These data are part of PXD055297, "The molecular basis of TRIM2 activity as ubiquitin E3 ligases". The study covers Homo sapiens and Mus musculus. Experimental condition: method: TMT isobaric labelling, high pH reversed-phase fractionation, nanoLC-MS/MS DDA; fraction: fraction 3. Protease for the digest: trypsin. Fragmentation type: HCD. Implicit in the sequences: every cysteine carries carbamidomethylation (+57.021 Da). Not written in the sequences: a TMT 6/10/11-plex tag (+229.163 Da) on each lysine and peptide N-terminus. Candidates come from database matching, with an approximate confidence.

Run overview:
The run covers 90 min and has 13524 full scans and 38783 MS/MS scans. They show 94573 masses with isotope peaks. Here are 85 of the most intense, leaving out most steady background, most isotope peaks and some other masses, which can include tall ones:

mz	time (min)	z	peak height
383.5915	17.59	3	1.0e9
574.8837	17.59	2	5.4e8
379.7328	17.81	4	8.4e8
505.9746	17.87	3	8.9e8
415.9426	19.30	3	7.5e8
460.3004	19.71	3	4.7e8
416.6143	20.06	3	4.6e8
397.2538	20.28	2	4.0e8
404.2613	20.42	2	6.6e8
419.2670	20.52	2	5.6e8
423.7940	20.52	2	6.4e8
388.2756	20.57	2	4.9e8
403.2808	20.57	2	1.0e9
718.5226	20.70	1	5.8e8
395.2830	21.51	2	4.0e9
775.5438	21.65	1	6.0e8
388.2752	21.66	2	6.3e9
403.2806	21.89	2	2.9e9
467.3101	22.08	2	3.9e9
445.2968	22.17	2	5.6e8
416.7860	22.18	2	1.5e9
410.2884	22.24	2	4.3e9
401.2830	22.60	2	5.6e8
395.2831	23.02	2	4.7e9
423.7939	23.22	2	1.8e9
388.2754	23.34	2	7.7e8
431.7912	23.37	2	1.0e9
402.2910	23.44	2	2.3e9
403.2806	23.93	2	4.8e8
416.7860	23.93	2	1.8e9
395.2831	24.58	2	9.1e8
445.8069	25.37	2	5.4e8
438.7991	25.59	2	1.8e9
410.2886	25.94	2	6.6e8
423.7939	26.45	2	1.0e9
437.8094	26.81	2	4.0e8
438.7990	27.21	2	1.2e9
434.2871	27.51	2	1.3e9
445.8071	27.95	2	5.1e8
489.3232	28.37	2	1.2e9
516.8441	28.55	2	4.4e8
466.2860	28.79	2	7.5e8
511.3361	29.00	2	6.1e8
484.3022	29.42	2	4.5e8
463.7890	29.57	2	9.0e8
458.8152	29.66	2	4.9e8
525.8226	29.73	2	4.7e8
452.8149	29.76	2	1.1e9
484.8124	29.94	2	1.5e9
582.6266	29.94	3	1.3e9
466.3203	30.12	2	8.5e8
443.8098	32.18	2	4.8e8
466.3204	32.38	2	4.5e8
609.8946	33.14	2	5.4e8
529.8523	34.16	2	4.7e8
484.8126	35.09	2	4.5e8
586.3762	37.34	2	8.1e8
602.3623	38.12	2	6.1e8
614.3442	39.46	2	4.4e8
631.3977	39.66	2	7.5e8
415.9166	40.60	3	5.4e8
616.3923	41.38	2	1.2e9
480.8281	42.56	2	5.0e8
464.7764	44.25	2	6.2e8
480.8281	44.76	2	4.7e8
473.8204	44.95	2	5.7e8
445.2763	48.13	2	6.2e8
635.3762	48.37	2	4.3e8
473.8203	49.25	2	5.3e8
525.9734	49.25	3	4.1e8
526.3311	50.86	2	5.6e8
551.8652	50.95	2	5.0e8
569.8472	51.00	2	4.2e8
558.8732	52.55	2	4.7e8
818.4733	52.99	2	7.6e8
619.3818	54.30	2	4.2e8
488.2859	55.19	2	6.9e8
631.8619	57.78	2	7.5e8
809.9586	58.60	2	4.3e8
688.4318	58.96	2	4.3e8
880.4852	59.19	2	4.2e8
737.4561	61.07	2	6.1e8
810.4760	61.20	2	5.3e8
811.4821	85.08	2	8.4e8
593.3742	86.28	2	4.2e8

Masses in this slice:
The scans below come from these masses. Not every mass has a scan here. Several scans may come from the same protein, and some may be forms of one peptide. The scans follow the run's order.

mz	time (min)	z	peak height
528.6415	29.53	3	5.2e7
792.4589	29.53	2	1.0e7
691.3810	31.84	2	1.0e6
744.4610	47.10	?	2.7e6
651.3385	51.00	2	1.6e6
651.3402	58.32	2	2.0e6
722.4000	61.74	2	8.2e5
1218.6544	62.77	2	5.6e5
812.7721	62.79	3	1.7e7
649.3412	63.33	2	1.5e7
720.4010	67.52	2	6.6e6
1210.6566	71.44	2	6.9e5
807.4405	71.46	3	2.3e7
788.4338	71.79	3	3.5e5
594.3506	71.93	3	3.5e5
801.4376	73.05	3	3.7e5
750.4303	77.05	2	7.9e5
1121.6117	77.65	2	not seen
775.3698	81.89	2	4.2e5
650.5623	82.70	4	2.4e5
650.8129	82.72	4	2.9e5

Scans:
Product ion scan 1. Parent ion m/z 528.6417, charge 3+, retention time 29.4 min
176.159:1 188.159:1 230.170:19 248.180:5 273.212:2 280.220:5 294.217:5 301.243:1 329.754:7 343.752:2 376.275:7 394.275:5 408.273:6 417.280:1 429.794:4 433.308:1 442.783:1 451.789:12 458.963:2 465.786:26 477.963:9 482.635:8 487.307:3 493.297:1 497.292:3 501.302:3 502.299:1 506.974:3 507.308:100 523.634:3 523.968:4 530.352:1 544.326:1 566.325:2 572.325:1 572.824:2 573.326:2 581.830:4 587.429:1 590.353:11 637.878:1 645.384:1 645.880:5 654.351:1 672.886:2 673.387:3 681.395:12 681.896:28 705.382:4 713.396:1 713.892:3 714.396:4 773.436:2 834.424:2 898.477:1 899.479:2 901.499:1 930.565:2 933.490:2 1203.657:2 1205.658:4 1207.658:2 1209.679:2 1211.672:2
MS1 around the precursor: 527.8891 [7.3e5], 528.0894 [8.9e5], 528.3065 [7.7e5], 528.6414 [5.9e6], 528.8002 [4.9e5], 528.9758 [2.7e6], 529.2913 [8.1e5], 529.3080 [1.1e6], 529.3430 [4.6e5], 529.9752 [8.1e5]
Likeliest peptide: KVEDM(+15.99)MK
Certainty: 90%
Next best: KVEDMM(+15.99)K (confidence 10%)
Localization is not certain.
Source protein: Elongation factor 2 (Eef2, P58252)
Ions assigned (first sequence): y1 = 376.275, y3 = 654.351, b1 = 587.429, b1++ = 294.217, b2++ = 343.752, b3++ = 408.273, b4 = 930.565, b4++ = 465.786, y3-CH4SO = 590.353, y4-CH4SO = 705.382, y5-CH4SO = 834.424, y6-CH4SO = 933.490, prec-CH4SO+++ = 507.308, whole tag = 230.170

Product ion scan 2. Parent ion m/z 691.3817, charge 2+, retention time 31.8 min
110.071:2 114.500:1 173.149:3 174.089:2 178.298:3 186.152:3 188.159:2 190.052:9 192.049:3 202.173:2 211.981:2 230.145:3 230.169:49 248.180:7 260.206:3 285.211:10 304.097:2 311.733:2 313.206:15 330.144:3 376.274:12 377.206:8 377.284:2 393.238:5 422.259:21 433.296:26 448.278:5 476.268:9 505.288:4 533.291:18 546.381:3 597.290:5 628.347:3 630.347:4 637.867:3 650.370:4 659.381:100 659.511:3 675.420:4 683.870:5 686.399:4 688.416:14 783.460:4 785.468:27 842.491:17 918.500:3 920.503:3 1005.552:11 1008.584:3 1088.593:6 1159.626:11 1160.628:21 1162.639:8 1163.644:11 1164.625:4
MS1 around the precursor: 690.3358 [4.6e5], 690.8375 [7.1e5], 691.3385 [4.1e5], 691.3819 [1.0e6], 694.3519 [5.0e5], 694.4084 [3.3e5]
Likeliest peptide: M(+15.99)YGPPGTGK
Certainty: 99%
Source protein: ATPase family AAA domain-containing protein 3A (Atad3a, Q925I1) (or a close relative)
Ions assigned: y1 = 376.274, y2 = 433.296, y5 = 688.416, y6 = 785.468, y6++ = 393.238, y7 = 842.491, y8 = 1005.552, b1 = 377.206, b3 = 597.290, b2-CH4SO = 476.268, b3-CH4SO = 533.291, b4-CH4SO = 630.347, prec-CH4SO++ = 659.381, whole tag = 230.169

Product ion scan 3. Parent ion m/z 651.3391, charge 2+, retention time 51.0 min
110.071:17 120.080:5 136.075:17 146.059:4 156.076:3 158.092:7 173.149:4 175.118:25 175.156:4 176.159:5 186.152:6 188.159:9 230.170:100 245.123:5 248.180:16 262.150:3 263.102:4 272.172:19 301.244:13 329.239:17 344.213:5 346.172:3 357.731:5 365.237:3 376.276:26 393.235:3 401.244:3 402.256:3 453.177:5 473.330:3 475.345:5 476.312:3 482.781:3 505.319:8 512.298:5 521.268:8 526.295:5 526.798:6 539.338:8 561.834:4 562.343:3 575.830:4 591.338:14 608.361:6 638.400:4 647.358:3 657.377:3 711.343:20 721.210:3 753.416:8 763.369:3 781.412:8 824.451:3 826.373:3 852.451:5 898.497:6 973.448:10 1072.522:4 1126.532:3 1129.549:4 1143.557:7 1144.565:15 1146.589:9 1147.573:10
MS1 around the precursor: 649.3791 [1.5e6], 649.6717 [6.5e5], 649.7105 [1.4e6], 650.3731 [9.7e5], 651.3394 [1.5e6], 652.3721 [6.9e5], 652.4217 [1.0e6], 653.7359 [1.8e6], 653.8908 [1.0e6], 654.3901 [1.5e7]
Likeliest peptide: VFDW(+3.99)ASTSR
Certainty: 90%
Source protein: ATPase family AAA domain-containing protein 3A (Atad3a, Q925I1)
Ions assigned: y1 = 175.118, y2 = 262.150, y5 = 521.268, y6 = 711.343, y7 = 826.373, y8 = 973.448, b1 = 329.239, b2 = 476.312, b3 = 591.338, b4 = 781.412, b5 = 852.451, y1-NH3 = 158.092, y2-NH3 = 245.123, y3-NH3 = 346.172, a1 = 301.244, a4 = 753.416, a5 = 824.451, internal FDW(+3.99) = 453.177, Imm-F = 120.080, whole tag = 230.170

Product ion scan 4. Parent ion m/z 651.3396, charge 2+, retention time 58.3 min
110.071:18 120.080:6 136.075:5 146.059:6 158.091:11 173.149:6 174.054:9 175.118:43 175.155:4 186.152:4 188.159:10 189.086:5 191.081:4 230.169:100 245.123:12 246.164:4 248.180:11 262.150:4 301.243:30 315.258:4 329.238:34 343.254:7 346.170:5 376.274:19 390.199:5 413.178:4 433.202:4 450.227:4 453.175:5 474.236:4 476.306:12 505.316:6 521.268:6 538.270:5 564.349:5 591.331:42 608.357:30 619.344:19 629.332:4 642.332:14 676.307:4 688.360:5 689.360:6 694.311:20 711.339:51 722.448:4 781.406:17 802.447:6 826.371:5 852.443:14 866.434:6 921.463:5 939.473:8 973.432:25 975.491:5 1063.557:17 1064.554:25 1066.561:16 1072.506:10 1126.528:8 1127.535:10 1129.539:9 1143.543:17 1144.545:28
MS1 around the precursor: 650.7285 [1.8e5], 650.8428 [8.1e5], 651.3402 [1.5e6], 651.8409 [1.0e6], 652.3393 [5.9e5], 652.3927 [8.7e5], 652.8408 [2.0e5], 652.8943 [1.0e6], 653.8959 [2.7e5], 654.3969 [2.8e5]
Same precursor as scan 3, but 7 min later. Shared peaks include scan 3's b4, b5, y1, y2, y5, y6, y7 and y8.
Likeliest peptide: VFDW(+3.99)ASTSR
Certainty: 90%
Source protein: ATPase family AAA domain-containing protein 3A (Atad3a, Q925I1)
Ions assigned: y1 = 175.118, y2 = 262.150, y4 = 450.227, y5 = 521.268, y6 = 711.339, y7 = 826.371, y8 = 973.432, b1 = 329.238, b2 = 476.306, b3 = 591.331, b4 = 781.406, b5 = 852.443, b6 = 939.473, y1-NH3 = 158.091, y2-NH3 = 245.123, y3-NH3 = 346.170, y4-NH3 = 433.202, y6-NH3 = 694.311, b6-H2O = 921.463, a1 = 301.243, prec-H2O++ = 642.332, internal ST = 189.086, internal FDW(+3.99) = 453.175, Imm-F = 120.080, whole tag = 230.169

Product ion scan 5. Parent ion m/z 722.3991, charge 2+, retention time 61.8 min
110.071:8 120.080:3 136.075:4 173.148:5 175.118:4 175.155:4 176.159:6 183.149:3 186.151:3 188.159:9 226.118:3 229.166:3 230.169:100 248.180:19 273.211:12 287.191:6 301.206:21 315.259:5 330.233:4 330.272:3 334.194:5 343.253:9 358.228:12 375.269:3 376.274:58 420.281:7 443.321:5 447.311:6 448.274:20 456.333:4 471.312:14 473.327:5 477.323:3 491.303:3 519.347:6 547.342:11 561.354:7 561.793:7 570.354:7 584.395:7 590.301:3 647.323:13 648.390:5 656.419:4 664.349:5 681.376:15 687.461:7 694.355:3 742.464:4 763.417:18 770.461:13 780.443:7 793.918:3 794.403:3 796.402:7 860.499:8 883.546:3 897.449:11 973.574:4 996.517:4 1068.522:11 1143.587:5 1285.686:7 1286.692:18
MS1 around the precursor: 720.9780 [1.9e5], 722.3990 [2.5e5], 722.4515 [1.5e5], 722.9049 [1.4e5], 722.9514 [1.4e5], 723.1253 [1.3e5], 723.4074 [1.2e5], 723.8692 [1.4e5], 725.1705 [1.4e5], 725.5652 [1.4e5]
Likeliest peptide: AFVTDW(+3.99)DK
Certainty: 90%
Source protein: ATPase family AAA domain-containing protein 3A (Atad3a, Q925I1)
Ions assigned: y1 = 376.274, y2 = 491.303, y3 = 681.376, y4 = 796.402, y5 = 897.449, y6 = 996.517, y7 = 1143.587, b1 = 301.206, b2 = 448.274, b3 = 547.342, b4 = 648.390, b5 = 763.417, b7 = 1068.522, y3-NH3 = 664.349, a1 = 273.211, a2 = 420.281, a3 = 519.347, Imm-F = 120.080, whole tag = 230.169

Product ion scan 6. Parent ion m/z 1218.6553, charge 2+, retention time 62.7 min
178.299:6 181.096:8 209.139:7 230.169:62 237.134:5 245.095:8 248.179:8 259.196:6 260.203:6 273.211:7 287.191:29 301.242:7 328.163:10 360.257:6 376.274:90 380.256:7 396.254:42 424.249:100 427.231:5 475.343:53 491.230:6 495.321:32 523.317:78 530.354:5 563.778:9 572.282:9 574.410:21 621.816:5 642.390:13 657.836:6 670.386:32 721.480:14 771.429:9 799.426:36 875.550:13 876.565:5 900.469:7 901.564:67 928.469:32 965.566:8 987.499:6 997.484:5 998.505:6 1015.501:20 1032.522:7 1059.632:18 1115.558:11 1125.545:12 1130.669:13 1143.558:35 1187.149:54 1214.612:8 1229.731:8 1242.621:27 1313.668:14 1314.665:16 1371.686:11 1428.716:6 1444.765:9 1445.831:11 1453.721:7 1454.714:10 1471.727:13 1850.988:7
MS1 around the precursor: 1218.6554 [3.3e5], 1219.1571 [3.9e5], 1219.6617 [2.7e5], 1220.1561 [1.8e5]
Likeliest peptide: GHVFEESQVAGTPM(+15.99)FVVK
Certainty: 99%
Source protein: Elongation factor 2 (Eef2, P58252)
Ions assigned: y1 = 376.274, y2 = 475.343, y3 = 574.410, y4 = 721.480, y6 = 965.566, b1 = 287.191, b2 = 424.249, b3 = 523.317, b4 = 670.386, b5 = 799.426, b6 = 928.469, b7 = 1015.501, b8 = 1143.558, b9 = 1242.621, b9++ = 621.816, b10 = 1313.668, b12 = 1471.727, y6-CH4SO = 901.564, y8-CH4SO = 1059.632, y9-CH4SO = 1130.669, y16-NH3++ = 998.505, b7-H2O = 997.484, b8-H2O = 1125.545, b12-H2O = 1453.721, b12-NH3 = 1454.714, a1 = 259.196, a2 = 396.254, a3 = 495.321, a4 = 642.390, a5 = 771.429, a6 = 900.469, a7 = 987.499, a8 = 1115.558, internal HV-CO = 209.139, internal HV = 237.134, internal PM(+15.99) = 245.095, internal PM(+15.99)FV = 491.230, whole tag = 230.169, b10 isotope = 1314.665

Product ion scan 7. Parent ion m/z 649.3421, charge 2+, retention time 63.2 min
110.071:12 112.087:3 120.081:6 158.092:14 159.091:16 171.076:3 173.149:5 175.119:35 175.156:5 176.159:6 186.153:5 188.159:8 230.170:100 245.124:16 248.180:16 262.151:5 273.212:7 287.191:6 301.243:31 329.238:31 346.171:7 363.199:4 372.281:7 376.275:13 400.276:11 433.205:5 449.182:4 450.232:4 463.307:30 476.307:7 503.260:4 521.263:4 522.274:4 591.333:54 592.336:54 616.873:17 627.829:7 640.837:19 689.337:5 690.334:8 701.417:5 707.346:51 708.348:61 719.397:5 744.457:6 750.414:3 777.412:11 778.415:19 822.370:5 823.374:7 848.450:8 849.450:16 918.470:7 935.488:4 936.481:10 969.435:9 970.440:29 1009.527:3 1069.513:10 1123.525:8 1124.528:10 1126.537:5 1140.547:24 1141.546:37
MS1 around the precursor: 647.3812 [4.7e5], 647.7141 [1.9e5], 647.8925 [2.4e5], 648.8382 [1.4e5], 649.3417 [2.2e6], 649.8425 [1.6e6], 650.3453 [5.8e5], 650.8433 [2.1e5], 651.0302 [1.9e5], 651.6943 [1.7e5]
Relative to scan 3, the neutral mass is about 3.99 Da lighter. Recurring here: that scan's b1, b2, b3, y1, y2 and y5. Moved by the same mass: that scan's b4 to 777.412, b5 to 848.450, y6 to 707.346, y7 to 822.370, y8 to 969.435.
Likeliest peptide: VFDWASTSR
Certainty: 99%
Source protein: ATPase family AAA domain-containing protein 3A (Atad3a, Q925I1)
Ions assigned: y1 = 175.119, y2 = 262.151, y3 = 363.199, y4 = 450.232, y5 = 521.263, y6 = 707.346, y7 = 822.370, y8 = 969.435, b1 = 329.238, b2 = 476.307, b3 = 591.333, b4 = 777.412, b5 = 848.450, b6 = 935.488, y1-NH3 = 158.092, y2-NH3 = 245.124, y3-NH3 = 346.171, y4-NH3 = 433.205, y5-H2O = 503.260, y6-H2O = 689.337, a1 = 301.243, internal FDW = 449.182, Imm-R-NH3 = 112.087, Imm-F = 120.081, Imm-W = 159.091, whole tag = 230.170

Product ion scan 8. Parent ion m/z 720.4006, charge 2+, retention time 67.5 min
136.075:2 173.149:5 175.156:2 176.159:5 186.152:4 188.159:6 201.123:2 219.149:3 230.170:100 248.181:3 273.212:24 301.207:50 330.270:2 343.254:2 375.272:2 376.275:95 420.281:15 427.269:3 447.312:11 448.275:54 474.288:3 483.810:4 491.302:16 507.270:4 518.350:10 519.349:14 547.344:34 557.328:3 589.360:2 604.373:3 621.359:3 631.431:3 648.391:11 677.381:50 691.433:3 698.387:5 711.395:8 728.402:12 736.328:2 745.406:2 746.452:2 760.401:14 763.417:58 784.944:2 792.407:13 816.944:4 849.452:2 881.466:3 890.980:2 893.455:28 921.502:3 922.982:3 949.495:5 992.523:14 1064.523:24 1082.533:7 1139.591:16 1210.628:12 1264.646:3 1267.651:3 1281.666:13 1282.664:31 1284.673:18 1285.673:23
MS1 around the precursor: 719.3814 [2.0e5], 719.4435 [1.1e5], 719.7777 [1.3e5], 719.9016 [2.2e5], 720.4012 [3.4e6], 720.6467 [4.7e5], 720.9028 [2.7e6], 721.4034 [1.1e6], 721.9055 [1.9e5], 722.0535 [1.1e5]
Relative to scan 5, this peptide measures about 4.00 Da lighter. Shared peaks include that scan's b1, b2, b3, b4, b5, y1 and y2. Moved by the same mass: that scan's b7 to 1064.523, y3 to 677.381, y4 to 792.407, y5 to 893.455, y6 to 992.523.
Likeliest peptide: AFVTDWDK
Certainty: 99%
Source protein: ATPase family AAA domain-containing protein 3A (Atad3a, Q925I1)
Ions assigned: y1 = 376.275, y2 = 491.302, y3 = 677.381, y4 = 792.407, y5 = 893.455, y6 = 992.523, y7 = 1139.591, b1 = 301.207, b2 = 448.275, b3 = 547.344, b4 = 648.391, b5 = 763.417, b6 = 949.495, b7 = 1064.523, b5-H2O = 745.406, a1 = 273.212, a2 = 420.281, a3 = 519.349, a6 = 921.502, prec-H2O++ = 711.395, internal VT = 201.123, whole tag = 230.170

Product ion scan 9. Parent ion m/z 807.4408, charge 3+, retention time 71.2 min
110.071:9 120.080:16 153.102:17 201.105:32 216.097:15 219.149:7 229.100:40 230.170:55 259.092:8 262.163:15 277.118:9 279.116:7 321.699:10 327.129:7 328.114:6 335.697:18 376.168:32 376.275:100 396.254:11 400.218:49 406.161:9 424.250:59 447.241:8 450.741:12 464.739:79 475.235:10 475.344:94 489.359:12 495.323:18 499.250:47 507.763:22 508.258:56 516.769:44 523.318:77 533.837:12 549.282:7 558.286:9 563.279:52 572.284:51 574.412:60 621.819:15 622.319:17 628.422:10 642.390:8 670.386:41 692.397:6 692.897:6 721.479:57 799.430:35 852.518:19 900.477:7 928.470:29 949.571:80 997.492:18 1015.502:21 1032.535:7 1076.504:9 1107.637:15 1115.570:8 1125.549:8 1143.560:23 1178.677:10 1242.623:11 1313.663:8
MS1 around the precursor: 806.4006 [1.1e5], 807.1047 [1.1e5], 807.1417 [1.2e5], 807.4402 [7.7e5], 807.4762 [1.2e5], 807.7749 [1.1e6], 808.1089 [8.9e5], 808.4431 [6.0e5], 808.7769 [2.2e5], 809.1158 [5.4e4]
Against scan 6, this peptide measures about 16.00 Da lighter. Shared peaks include that scan's b8, b9, b9++, b10, y1, y2, y3 and y4. Shifted by that mass: scan 6's y6 to 949.571.
Likeliest peptide: GHVFEESQVAGTPMFVVK
Certainty: 99%
Source protein: Elongation factor 2 (Eef2, P58252)
Ions assigned: y1 = 376.275, y2 = 475.344, y3 = 574.412, y4 = 721.479, y5 = 852.518, y6 = 949.571, y8 = 1107.637, y9 = 1178.677, b2 = 424.250, b3 = 523.318, b3++ = 262.163, b4 = 670.386, b4++ = 335.697, b5 = 799.430, b5++ = 400.218, b6 = 928.470, b6++ = 464.739, b7 = 1015.502, b7++ = 508.258, b8 = 1143.560, b8++ = 572.284, b9 = 1242.623, b9++ = 621.819, b10 = 1313.663, b7-H2O = 997.492, b7-H2O++ = 499.250, b8-H2O = 1125.549, b8-H2O++ = 563.279, a2 = 396.254, a3 = 495.323, a4 = 642.390, a6 = 900.477, a8 = 1115.570, internal PM-CO = 201.105, internal SQ = 216.097, internal PM = 229.100, internal EE = 259.092, internal FE = 277.118, internal MF = 279.116, internal PMF = 376.168, internal FEE = 406.161, internal PMFV = 475.235, Imm-H = 110.071, Imm-F = 120.080, whole tag = 230.170, b9++ isotope = 622.319

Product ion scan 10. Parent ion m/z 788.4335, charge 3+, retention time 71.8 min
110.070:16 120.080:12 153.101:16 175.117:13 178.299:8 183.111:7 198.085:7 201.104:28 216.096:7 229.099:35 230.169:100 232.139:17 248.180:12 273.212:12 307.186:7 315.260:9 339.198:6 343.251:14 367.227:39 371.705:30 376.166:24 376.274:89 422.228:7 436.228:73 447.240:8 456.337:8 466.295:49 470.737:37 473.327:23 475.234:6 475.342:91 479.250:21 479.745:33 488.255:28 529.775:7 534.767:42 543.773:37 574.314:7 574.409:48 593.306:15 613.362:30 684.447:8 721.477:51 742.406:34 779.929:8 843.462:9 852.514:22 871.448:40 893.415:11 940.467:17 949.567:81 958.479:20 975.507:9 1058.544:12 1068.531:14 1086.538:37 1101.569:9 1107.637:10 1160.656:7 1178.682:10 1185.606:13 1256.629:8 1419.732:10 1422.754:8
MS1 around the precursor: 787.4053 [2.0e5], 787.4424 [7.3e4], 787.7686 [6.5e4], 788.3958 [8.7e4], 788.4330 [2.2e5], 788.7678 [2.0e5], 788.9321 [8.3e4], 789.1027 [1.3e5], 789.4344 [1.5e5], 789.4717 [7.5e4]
Against scan 9, the neutral mass is about 57.02 Da lighter. The peaks in common include that scan's y1, y2, y3, y4, y5, y6, y8 and y9. Moved by the same mass, divided by the ion's charge: that scan's b2 to 367.227 (b1 here), b3 to 466.295 (b2 here), b4 to 613.362 (b3 here), b4++ to 307.186 (b3++ here), b5 to 742.406 (b4 here).
Likeliest peptide: HVFEESQVAGTPMFVVK
Certainty: 99%
Source protein: Elongation factor 2 (Eef2, P58252)
Ions assigned: y1 = 376.274, y2 = 475.342, y3 = 574.409, y4 = 721.477, y5 = 852.514, y6 = 949.567, y8 = 1107.637, y9 = 1178.682, b1 = 367.227, b2 = 466.295, b3 = 613.362, b3++ = 307.186, b4 = 742.406, b4++ = 371.705, b5 = 871.448, b5++ = 436.228, b6 = 958.479, b6++ = 479.745, b7 = 1086.538, b7++ = 543.773, b8 = 1185.606, b8++ = 593.306, y9-H2O = 1160.656, b6-H2O = 940.467, b6-H2O++ = 470.737, b7-H2O = 1068.531, b7-H2O++ = 534.767, a7 = 1058.544, internal SQ-H2O = 198.085, internal PM-CO = 201.104, internal SQ = 216.096, internal PM = 229.099, internal PMF = 376.166, internal PMFV = 475.234, Imm-H = 110.070, Imm-F = 120.080, whole tag = 230.169

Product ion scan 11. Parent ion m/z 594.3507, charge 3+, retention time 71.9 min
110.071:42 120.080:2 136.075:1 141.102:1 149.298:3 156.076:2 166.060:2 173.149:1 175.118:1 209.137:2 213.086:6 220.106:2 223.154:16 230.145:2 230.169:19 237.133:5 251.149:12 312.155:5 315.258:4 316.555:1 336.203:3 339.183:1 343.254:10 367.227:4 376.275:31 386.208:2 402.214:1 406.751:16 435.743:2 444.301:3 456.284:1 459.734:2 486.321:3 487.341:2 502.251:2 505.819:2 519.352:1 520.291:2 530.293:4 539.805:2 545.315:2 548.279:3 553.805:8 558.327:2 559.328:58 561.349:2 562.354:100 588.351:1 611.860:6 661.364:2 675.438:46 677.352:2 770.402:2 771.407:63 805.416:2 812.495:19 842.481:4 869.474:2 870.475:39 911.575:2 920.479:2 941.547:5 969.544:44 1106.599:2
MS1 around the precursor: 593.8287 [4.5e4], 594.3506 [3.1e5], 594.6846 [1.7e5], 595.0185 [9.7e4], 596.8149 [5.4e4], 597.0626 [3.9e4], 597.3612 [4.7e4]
Likeliest peptide: ITDPDVVHIWK
Certainty: 99%
Source protein: Plexin-C1 (Plxnc1, Q9QZC2)
Ions assigned: y1 = 376.275, y2 = 562.354, y3 = 675.438, y4 = 812.495, y4++ = 406.751, y5++ = 456.284, y6++ = 505.819, y8++ = 611.860, b1 = 343.254, b2 = 444.301, b3 = 559.328, b5 = 771.407, b6 = 870.475, b7 = 969.544, b8 = 1106.599, b8++ = 553.805, a1 = 315.258, a6 = 842.481, a7 = 941.547, prec-H2O+++ = 588.351, internal VH-CO = 209.137, internal DP = 213.086, internal HI-CO = 223.154, internal VH = 237.133, internal HI = 251.149, internal PDV = 312.155, internal VVH = 336.203, internal PDVVH = 548.279, internal PDVVHI = 661.364, Imm-H = 110.071, whole tag = 230.169

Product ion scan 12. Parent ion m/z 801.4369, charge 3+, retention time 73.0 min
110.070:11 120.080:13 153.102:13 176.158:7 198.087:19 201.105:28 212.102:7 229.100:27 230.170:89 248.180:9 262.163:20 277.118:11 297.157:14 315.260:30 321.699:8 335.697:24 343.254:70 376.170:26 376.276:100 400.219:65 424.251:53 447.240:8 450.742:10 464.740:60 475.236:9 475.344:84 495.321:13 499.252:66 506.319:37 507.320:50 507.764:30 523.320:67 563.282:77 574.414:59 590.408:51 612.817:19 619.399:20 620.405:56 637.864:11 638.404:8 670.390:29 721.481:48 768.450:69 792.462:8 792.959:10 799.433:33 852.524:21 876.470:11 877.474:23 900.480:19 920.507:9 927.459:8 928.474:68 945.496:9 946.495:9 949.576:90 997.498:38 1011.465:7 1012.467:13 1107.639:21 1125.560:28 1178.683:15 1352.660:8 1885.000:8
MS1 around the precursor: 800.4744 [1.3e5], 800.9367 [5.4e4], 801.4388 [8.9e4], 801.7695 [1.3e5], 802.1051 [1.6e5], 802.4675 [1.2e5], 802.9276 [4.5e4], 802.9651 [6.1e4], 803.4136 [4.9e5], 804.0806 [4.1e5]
Relative to scan 9, the neutral mass is about 18.01 Da lighter. Shared peaks include that scan's y1, y2, y3, y4, y5, y6, y8 and y9. Shifted by that mass, divided by the ion's charge: that scan's b7 to 997.498, b7++ to 499.252, b8 to 1125.560, b8++ to 563.282, b9++ to 612.817.
Likeliest peptide: GHVFEES(-18.01)QVAGTPMFVVK
Certainty: 90%
Source protein: Elongation factor 2 (Eef2, P58252)
Ions assigned: y1 = 376.276, y2 = 475.344, y3 = 574.414, y4 = 721.481, y5 = 852.524, y6 = 949.576, y8 = 1107.639, y9 = 1178.683, b2 = 424.251, b3 = 523.320, b3++ = 262.163, b4 = 670.390, b4++ = 335.697, b5 = 799.433, b5++ = 400.219, b6 = 928.474, b6++ = 464.740, b7 = 997.498, b7++ = 499.252, b8 = 1125.560, b8++ = 563.282, b9++ = 612.817, a3 = 495.321, a6 = 900.480, internal S(-18.01)Q = 198.087, internal PM-CO = 201.105, internal PM = 229.100, internal FE = 277.118, internal S(-18.01)QV = 297.157, internal PMF = 376.170, internal PMFV = 475.236, Imm-H = 110.070, Imm-F = 120.080, whole tag = 230.170

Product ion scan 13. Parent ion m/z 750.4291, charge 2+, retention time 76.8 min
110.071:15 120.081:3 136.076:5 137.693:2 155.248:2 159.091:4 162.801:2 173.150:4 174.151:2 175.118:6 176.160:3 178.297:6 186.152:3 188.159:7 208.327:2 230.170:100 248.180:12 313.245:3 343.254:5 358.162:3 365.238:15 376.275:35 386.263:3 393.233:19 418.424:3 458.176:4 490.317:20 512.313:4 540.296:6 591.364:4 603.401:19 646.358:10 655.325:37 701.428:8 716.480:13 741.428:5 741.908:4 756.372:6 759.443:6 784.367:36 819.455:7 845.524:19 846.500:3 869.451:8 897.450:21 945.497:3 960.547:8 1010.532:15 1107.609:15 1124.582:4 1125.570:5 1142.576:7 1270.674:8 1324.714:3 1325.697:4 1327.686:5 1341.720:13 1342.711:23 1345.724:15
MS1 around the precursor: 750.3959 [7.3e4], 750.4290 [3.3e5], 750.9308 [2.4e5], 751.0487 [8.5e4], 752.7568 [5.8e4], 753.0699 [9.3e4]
Likeliest peptide: YFDEILNK
Certainty: 99%
Source protein: Plexin-C1 (Plxnc1, Q9QZC2)
Ions assigned: y1 = 376.275, y2 = 490.317, y3 = 603.401, y4 = 716.480, y5 = 845.524, y6 = 960.547, y7 = 1107.609, b1 = 393.233, b2 = 540.296, b3 = 655.325, b4 = 784.367, b5 = 897.450, b6 = 1010.532, b7 = 1124.582, a1 = 365.238, a2 = 512.313, a4 = 756.372, a5 = 869.451, prec-H2O++ = 741.428, prec-NH3++ = 741.908, Imm-F = 120.081, Imm-Y = 136.076, whole tag = 230.170

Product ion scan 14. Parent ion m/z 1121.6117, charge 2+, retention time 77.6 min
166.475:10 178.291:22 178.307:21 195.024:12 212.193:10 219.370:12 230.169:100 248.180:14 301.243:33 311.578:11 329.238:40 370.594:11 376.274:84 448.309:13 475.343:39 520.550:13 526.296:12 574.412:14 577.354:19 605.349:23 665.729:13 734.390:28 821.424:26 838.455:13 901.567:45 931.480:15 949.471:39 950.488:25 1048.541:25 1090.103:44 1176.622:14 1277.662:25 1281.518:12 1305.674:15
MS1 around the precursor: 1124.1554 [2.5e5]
Relative to scan 6, the neutral mass is about 194.09 Da lighter. Shared peaks include that scan's y1, y2 and y3. Shifted by that mass: that scan's b3 to 329.238 (b1 here), b5 to 605.349 (b3 here), b6 to 734.390 (b4 here), b7 to 821.424 (b5 here), b8 to 949.471 (b6 here).
Likeliest peptide: VFEESQVAGTPM(+15.99)FVVK
Certainty: 95%
Source protein: Elongation factor 2 (Eef2, P58252)
Ions assigned: y1 = 376.274, y2 = 475.343, y3 = 574.412, b1 = 329.238, b3 = 605.349, b4 = 734.390, b5 = 821.424, b6 = 949.471, b7 = 1048.541, b10 = 1277.662, y6-CH4SO = 901.567, b6-H2O = 931.480, a1 = 301.243, a2 = 448.309, a3 = 577.354, whole tag = 230.169

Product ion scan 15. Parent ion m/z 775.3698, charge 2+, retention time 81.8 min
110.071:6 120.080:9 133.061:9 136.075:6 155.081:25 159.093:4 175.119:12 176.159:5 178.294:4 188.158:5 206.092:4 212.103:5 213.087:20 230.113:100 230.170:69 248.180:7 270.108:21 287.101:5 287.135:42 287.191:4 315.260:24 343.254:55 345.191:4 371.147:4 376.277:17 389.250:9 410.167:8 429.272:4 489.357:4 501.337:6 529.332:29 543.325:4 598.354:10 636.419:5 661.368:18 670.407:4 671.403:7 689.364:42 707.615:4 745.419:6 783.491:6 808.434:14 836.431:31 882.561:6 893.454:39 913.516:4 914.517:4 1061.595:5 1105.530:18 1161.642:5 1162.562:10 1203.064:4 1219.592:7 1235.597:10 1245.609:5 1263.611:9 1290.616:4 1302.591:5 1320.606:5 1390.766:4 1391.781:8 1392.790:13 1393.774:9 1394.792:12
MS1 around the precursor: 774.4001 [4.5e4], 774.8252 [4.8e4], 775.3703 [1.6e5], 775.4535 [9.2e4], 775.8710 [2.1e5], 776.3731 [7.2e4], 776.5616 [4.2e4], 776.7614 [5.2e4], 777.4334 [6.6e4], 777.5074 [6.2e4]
Likeliest peptide: IWCFGPDGTGPN
Certainty: 99%
Source protein: Elongation factor 2 (Eef2, P58252)
Ions assigned: y1 = 133.061, y2 = 230.113, y3 = 287.135, b1 = 343.254, b2 = 529.332, b3 = 689.364, b4 = 836.431, b5 = 893.454, b7 = 1105.530, b8 = 1162.562, b9 = 1263.611, y2-H2O = 212.103, y2-NH3 = 213.087, y3-NH3 = 270.108, a1 = 315.260, a2 = 501.337, a3 = 661.368, a4 = 808.434, internal GP = 155.081, Imm-F = 120.080, Imm-W = 159.093, whole tag = 230.170

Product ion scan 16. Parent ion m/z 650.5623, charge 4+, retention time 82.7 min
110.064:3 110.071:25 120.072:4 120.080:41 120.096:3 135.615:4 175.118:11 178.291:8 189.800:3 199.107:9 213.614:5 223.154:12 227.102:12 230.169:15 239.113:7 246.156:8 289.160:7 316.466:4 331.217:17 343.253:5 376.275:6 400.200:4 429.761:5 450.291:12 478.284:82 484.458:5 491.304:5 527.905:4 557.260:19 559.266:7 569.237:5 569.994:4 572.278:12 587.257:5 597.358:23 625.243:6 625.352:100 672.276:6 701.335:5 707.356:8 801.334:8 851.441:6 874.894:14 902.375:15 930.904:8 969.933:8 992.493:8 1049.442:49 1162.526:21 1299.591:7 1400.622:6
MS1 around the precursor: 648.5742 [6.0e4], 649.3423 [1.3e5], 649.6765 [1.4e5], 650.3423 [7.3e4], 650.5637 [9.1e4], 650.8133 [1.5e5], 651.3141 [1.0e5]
Likeliest peptide: TFFPESGGFTHIFTEDMHNR
Certainty: 99%
Source protein: Plexin-C1 (Plxnc1, Q9QZC2)
Ions assigned: y1 = 175.118, y2 = 289.160, y3++ = 213.614, y4 = 557.260, y5 = 672.276, y6 = 801.334, y7 = 902.375, y8 = 1049.442, y9 = 1162.526, y10 = 1299.591, y11 = 1400.622, y15++ = 874.894, b1 = 331.217, b2 = 478.284, b3 = 625.352, b5 = 851.441, y16-NH3++ = 930.904, a2 = 450.291, a3 = 597.358, internal PE-CO = 199.107, internal PE = 227.102, internal TH = 239.113, Imm-H = 110.071, Imm-F = 120.080, whole tag = 230.169

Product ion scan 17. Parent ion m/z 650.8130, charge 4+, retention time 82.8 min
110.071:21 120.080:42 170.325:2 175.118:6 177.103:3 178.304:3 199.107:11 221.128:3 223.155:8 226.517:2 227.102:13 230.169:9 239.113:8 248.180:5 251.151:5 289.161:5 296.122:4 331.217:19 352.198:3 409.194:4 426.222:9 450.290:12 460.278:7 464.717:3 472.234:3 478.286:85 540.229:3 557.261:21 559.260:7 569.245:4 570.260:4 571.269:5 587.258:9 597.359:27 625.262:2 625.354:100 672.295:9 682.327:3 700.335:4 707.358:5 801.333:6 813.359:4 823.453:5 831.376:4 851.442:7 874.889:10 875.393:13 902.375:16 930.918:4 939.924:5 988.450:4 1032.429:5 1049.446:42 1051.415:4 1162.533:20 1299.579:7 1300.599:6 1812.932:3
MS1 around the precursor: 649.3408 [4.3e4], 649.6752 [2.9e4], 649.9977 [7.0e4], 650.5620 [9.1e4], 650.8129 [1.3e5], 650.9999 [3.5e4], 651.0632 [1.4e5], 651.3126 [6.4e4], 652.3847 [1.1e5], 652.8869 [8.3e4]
Likeliest peptide: TFFPESGGFTHIFTEDMHNR as its M+1 isotope
Certainty: 99%
Source protein: Plexin-C1 (Plxnc1, Q9QZC2)
Ions assigned: y1 = 175.118, y2 = 289.161, y3 = 426.222, y4 = 557.261, y5 = 672.295, y6 = 801.333, y7 = 902.375, y8 = 1049.446, y9 = 1162.533, y10 = 1299.579, y14++ = 831.376, y15++ = 874.889, b1 = 331.217, b2 = 478.286, b3 = 625.354, b5 = 851.442, y3-NH3 = 409.194, y4-NH3 = 540.229, y8-NH3 = 1032.429, b2-H2O = 460.278, a2 = 450.290, a3 = 597.359, a5 = 823.453, internal PE-CO = 199.107, internal HI-CO = 223.155, internal PE = 227.102, internal TH = 239.113, internal HI = 251.151, internal THI = 352.198, Imm-H = 110.071, Imm-F = 120.080, whole tag = 230.169, y15++ isotope = 875.393

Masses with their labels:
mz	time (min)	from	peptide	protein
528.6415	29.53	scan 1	KVEDM(+15.99)MK (site uncertain)	Eef2
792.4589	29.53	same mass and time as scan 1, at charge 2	KVEDM(+15.99)MK (site uncertain)	Eef2
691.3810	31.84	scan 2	M(+15.99)YGPPGTGK	Atad3a (or a close relative)
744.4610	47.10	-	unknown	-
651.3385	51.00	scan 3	VFDW(+3.99)ASTSR	Atad3a
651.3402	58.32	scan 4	VFDW(+3.99)ASTSR	Atad3a
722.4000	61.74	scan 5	AFVTDW(+3.99)DK	Atad3a
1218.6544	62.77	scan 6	GHVFEESQVAGTPM(+15.99)FVVK	Eef2
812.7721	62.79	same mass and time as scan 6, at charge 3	GHVFEESQVAGTPM(+15.99)FVVK	Eef2
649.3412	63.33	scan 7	VFDWASTSR	Atad3a
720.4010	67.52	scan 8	AFVTDWDK	Atad3a
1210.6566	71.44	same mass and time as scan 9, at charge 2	GHVFEESQVAGTPMFVVK	Eef2
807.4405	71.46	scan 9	GHVFEESQVAGTPMFVVK	Eef2
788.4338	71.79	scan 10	HVFEESQVAGTPMFVVK	Eef2
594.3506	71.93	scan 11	ITDPDVVHIWK	Plxnc1
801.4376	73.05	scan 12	GHVFEES(-18.01)QVAGTPMFVVK	Eef2
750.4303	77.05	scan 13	YFDEILNK	Plxnc1
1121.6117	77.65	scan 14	VFEESQVAGTPM(+15.99)FVVK	Eef2
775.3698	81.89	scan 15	IWCFGPDGTGPN	Eef2
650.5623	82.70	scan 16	TFFPESGGFTHIFTEDMHNR	Plxnc1
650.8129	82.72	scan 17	TFFPESGGFTHIFTEDMHNR as its M+1 isotope	Plxnc1

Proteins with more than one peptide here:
- Scans 1, 6, 9, 10, 12, 14 and 15: 5 peptides of Elongation factor 2 (Eef2, P58252). These scans cover residues 252-258, 649-660 and 768-785 of its 858 residues.
- Scans 2, 3, 4, 5, 7 and 8: 3 peptides of ATPase family AAA domain-containing protein 3A (Atad3a, Q925I1). These scans cover residues 238-245, 349-357 and 394-402 of its 591 residues. 1 of the peptides could also come from a close relative.
- Scans 11, 13, 16 and 17: 3 peptides of Plexin-C1 (Plxnc1, Q9QZC2). These scans cover residues 1031-1050, 1406-1416 and 1537-1544 of its 1574 residues.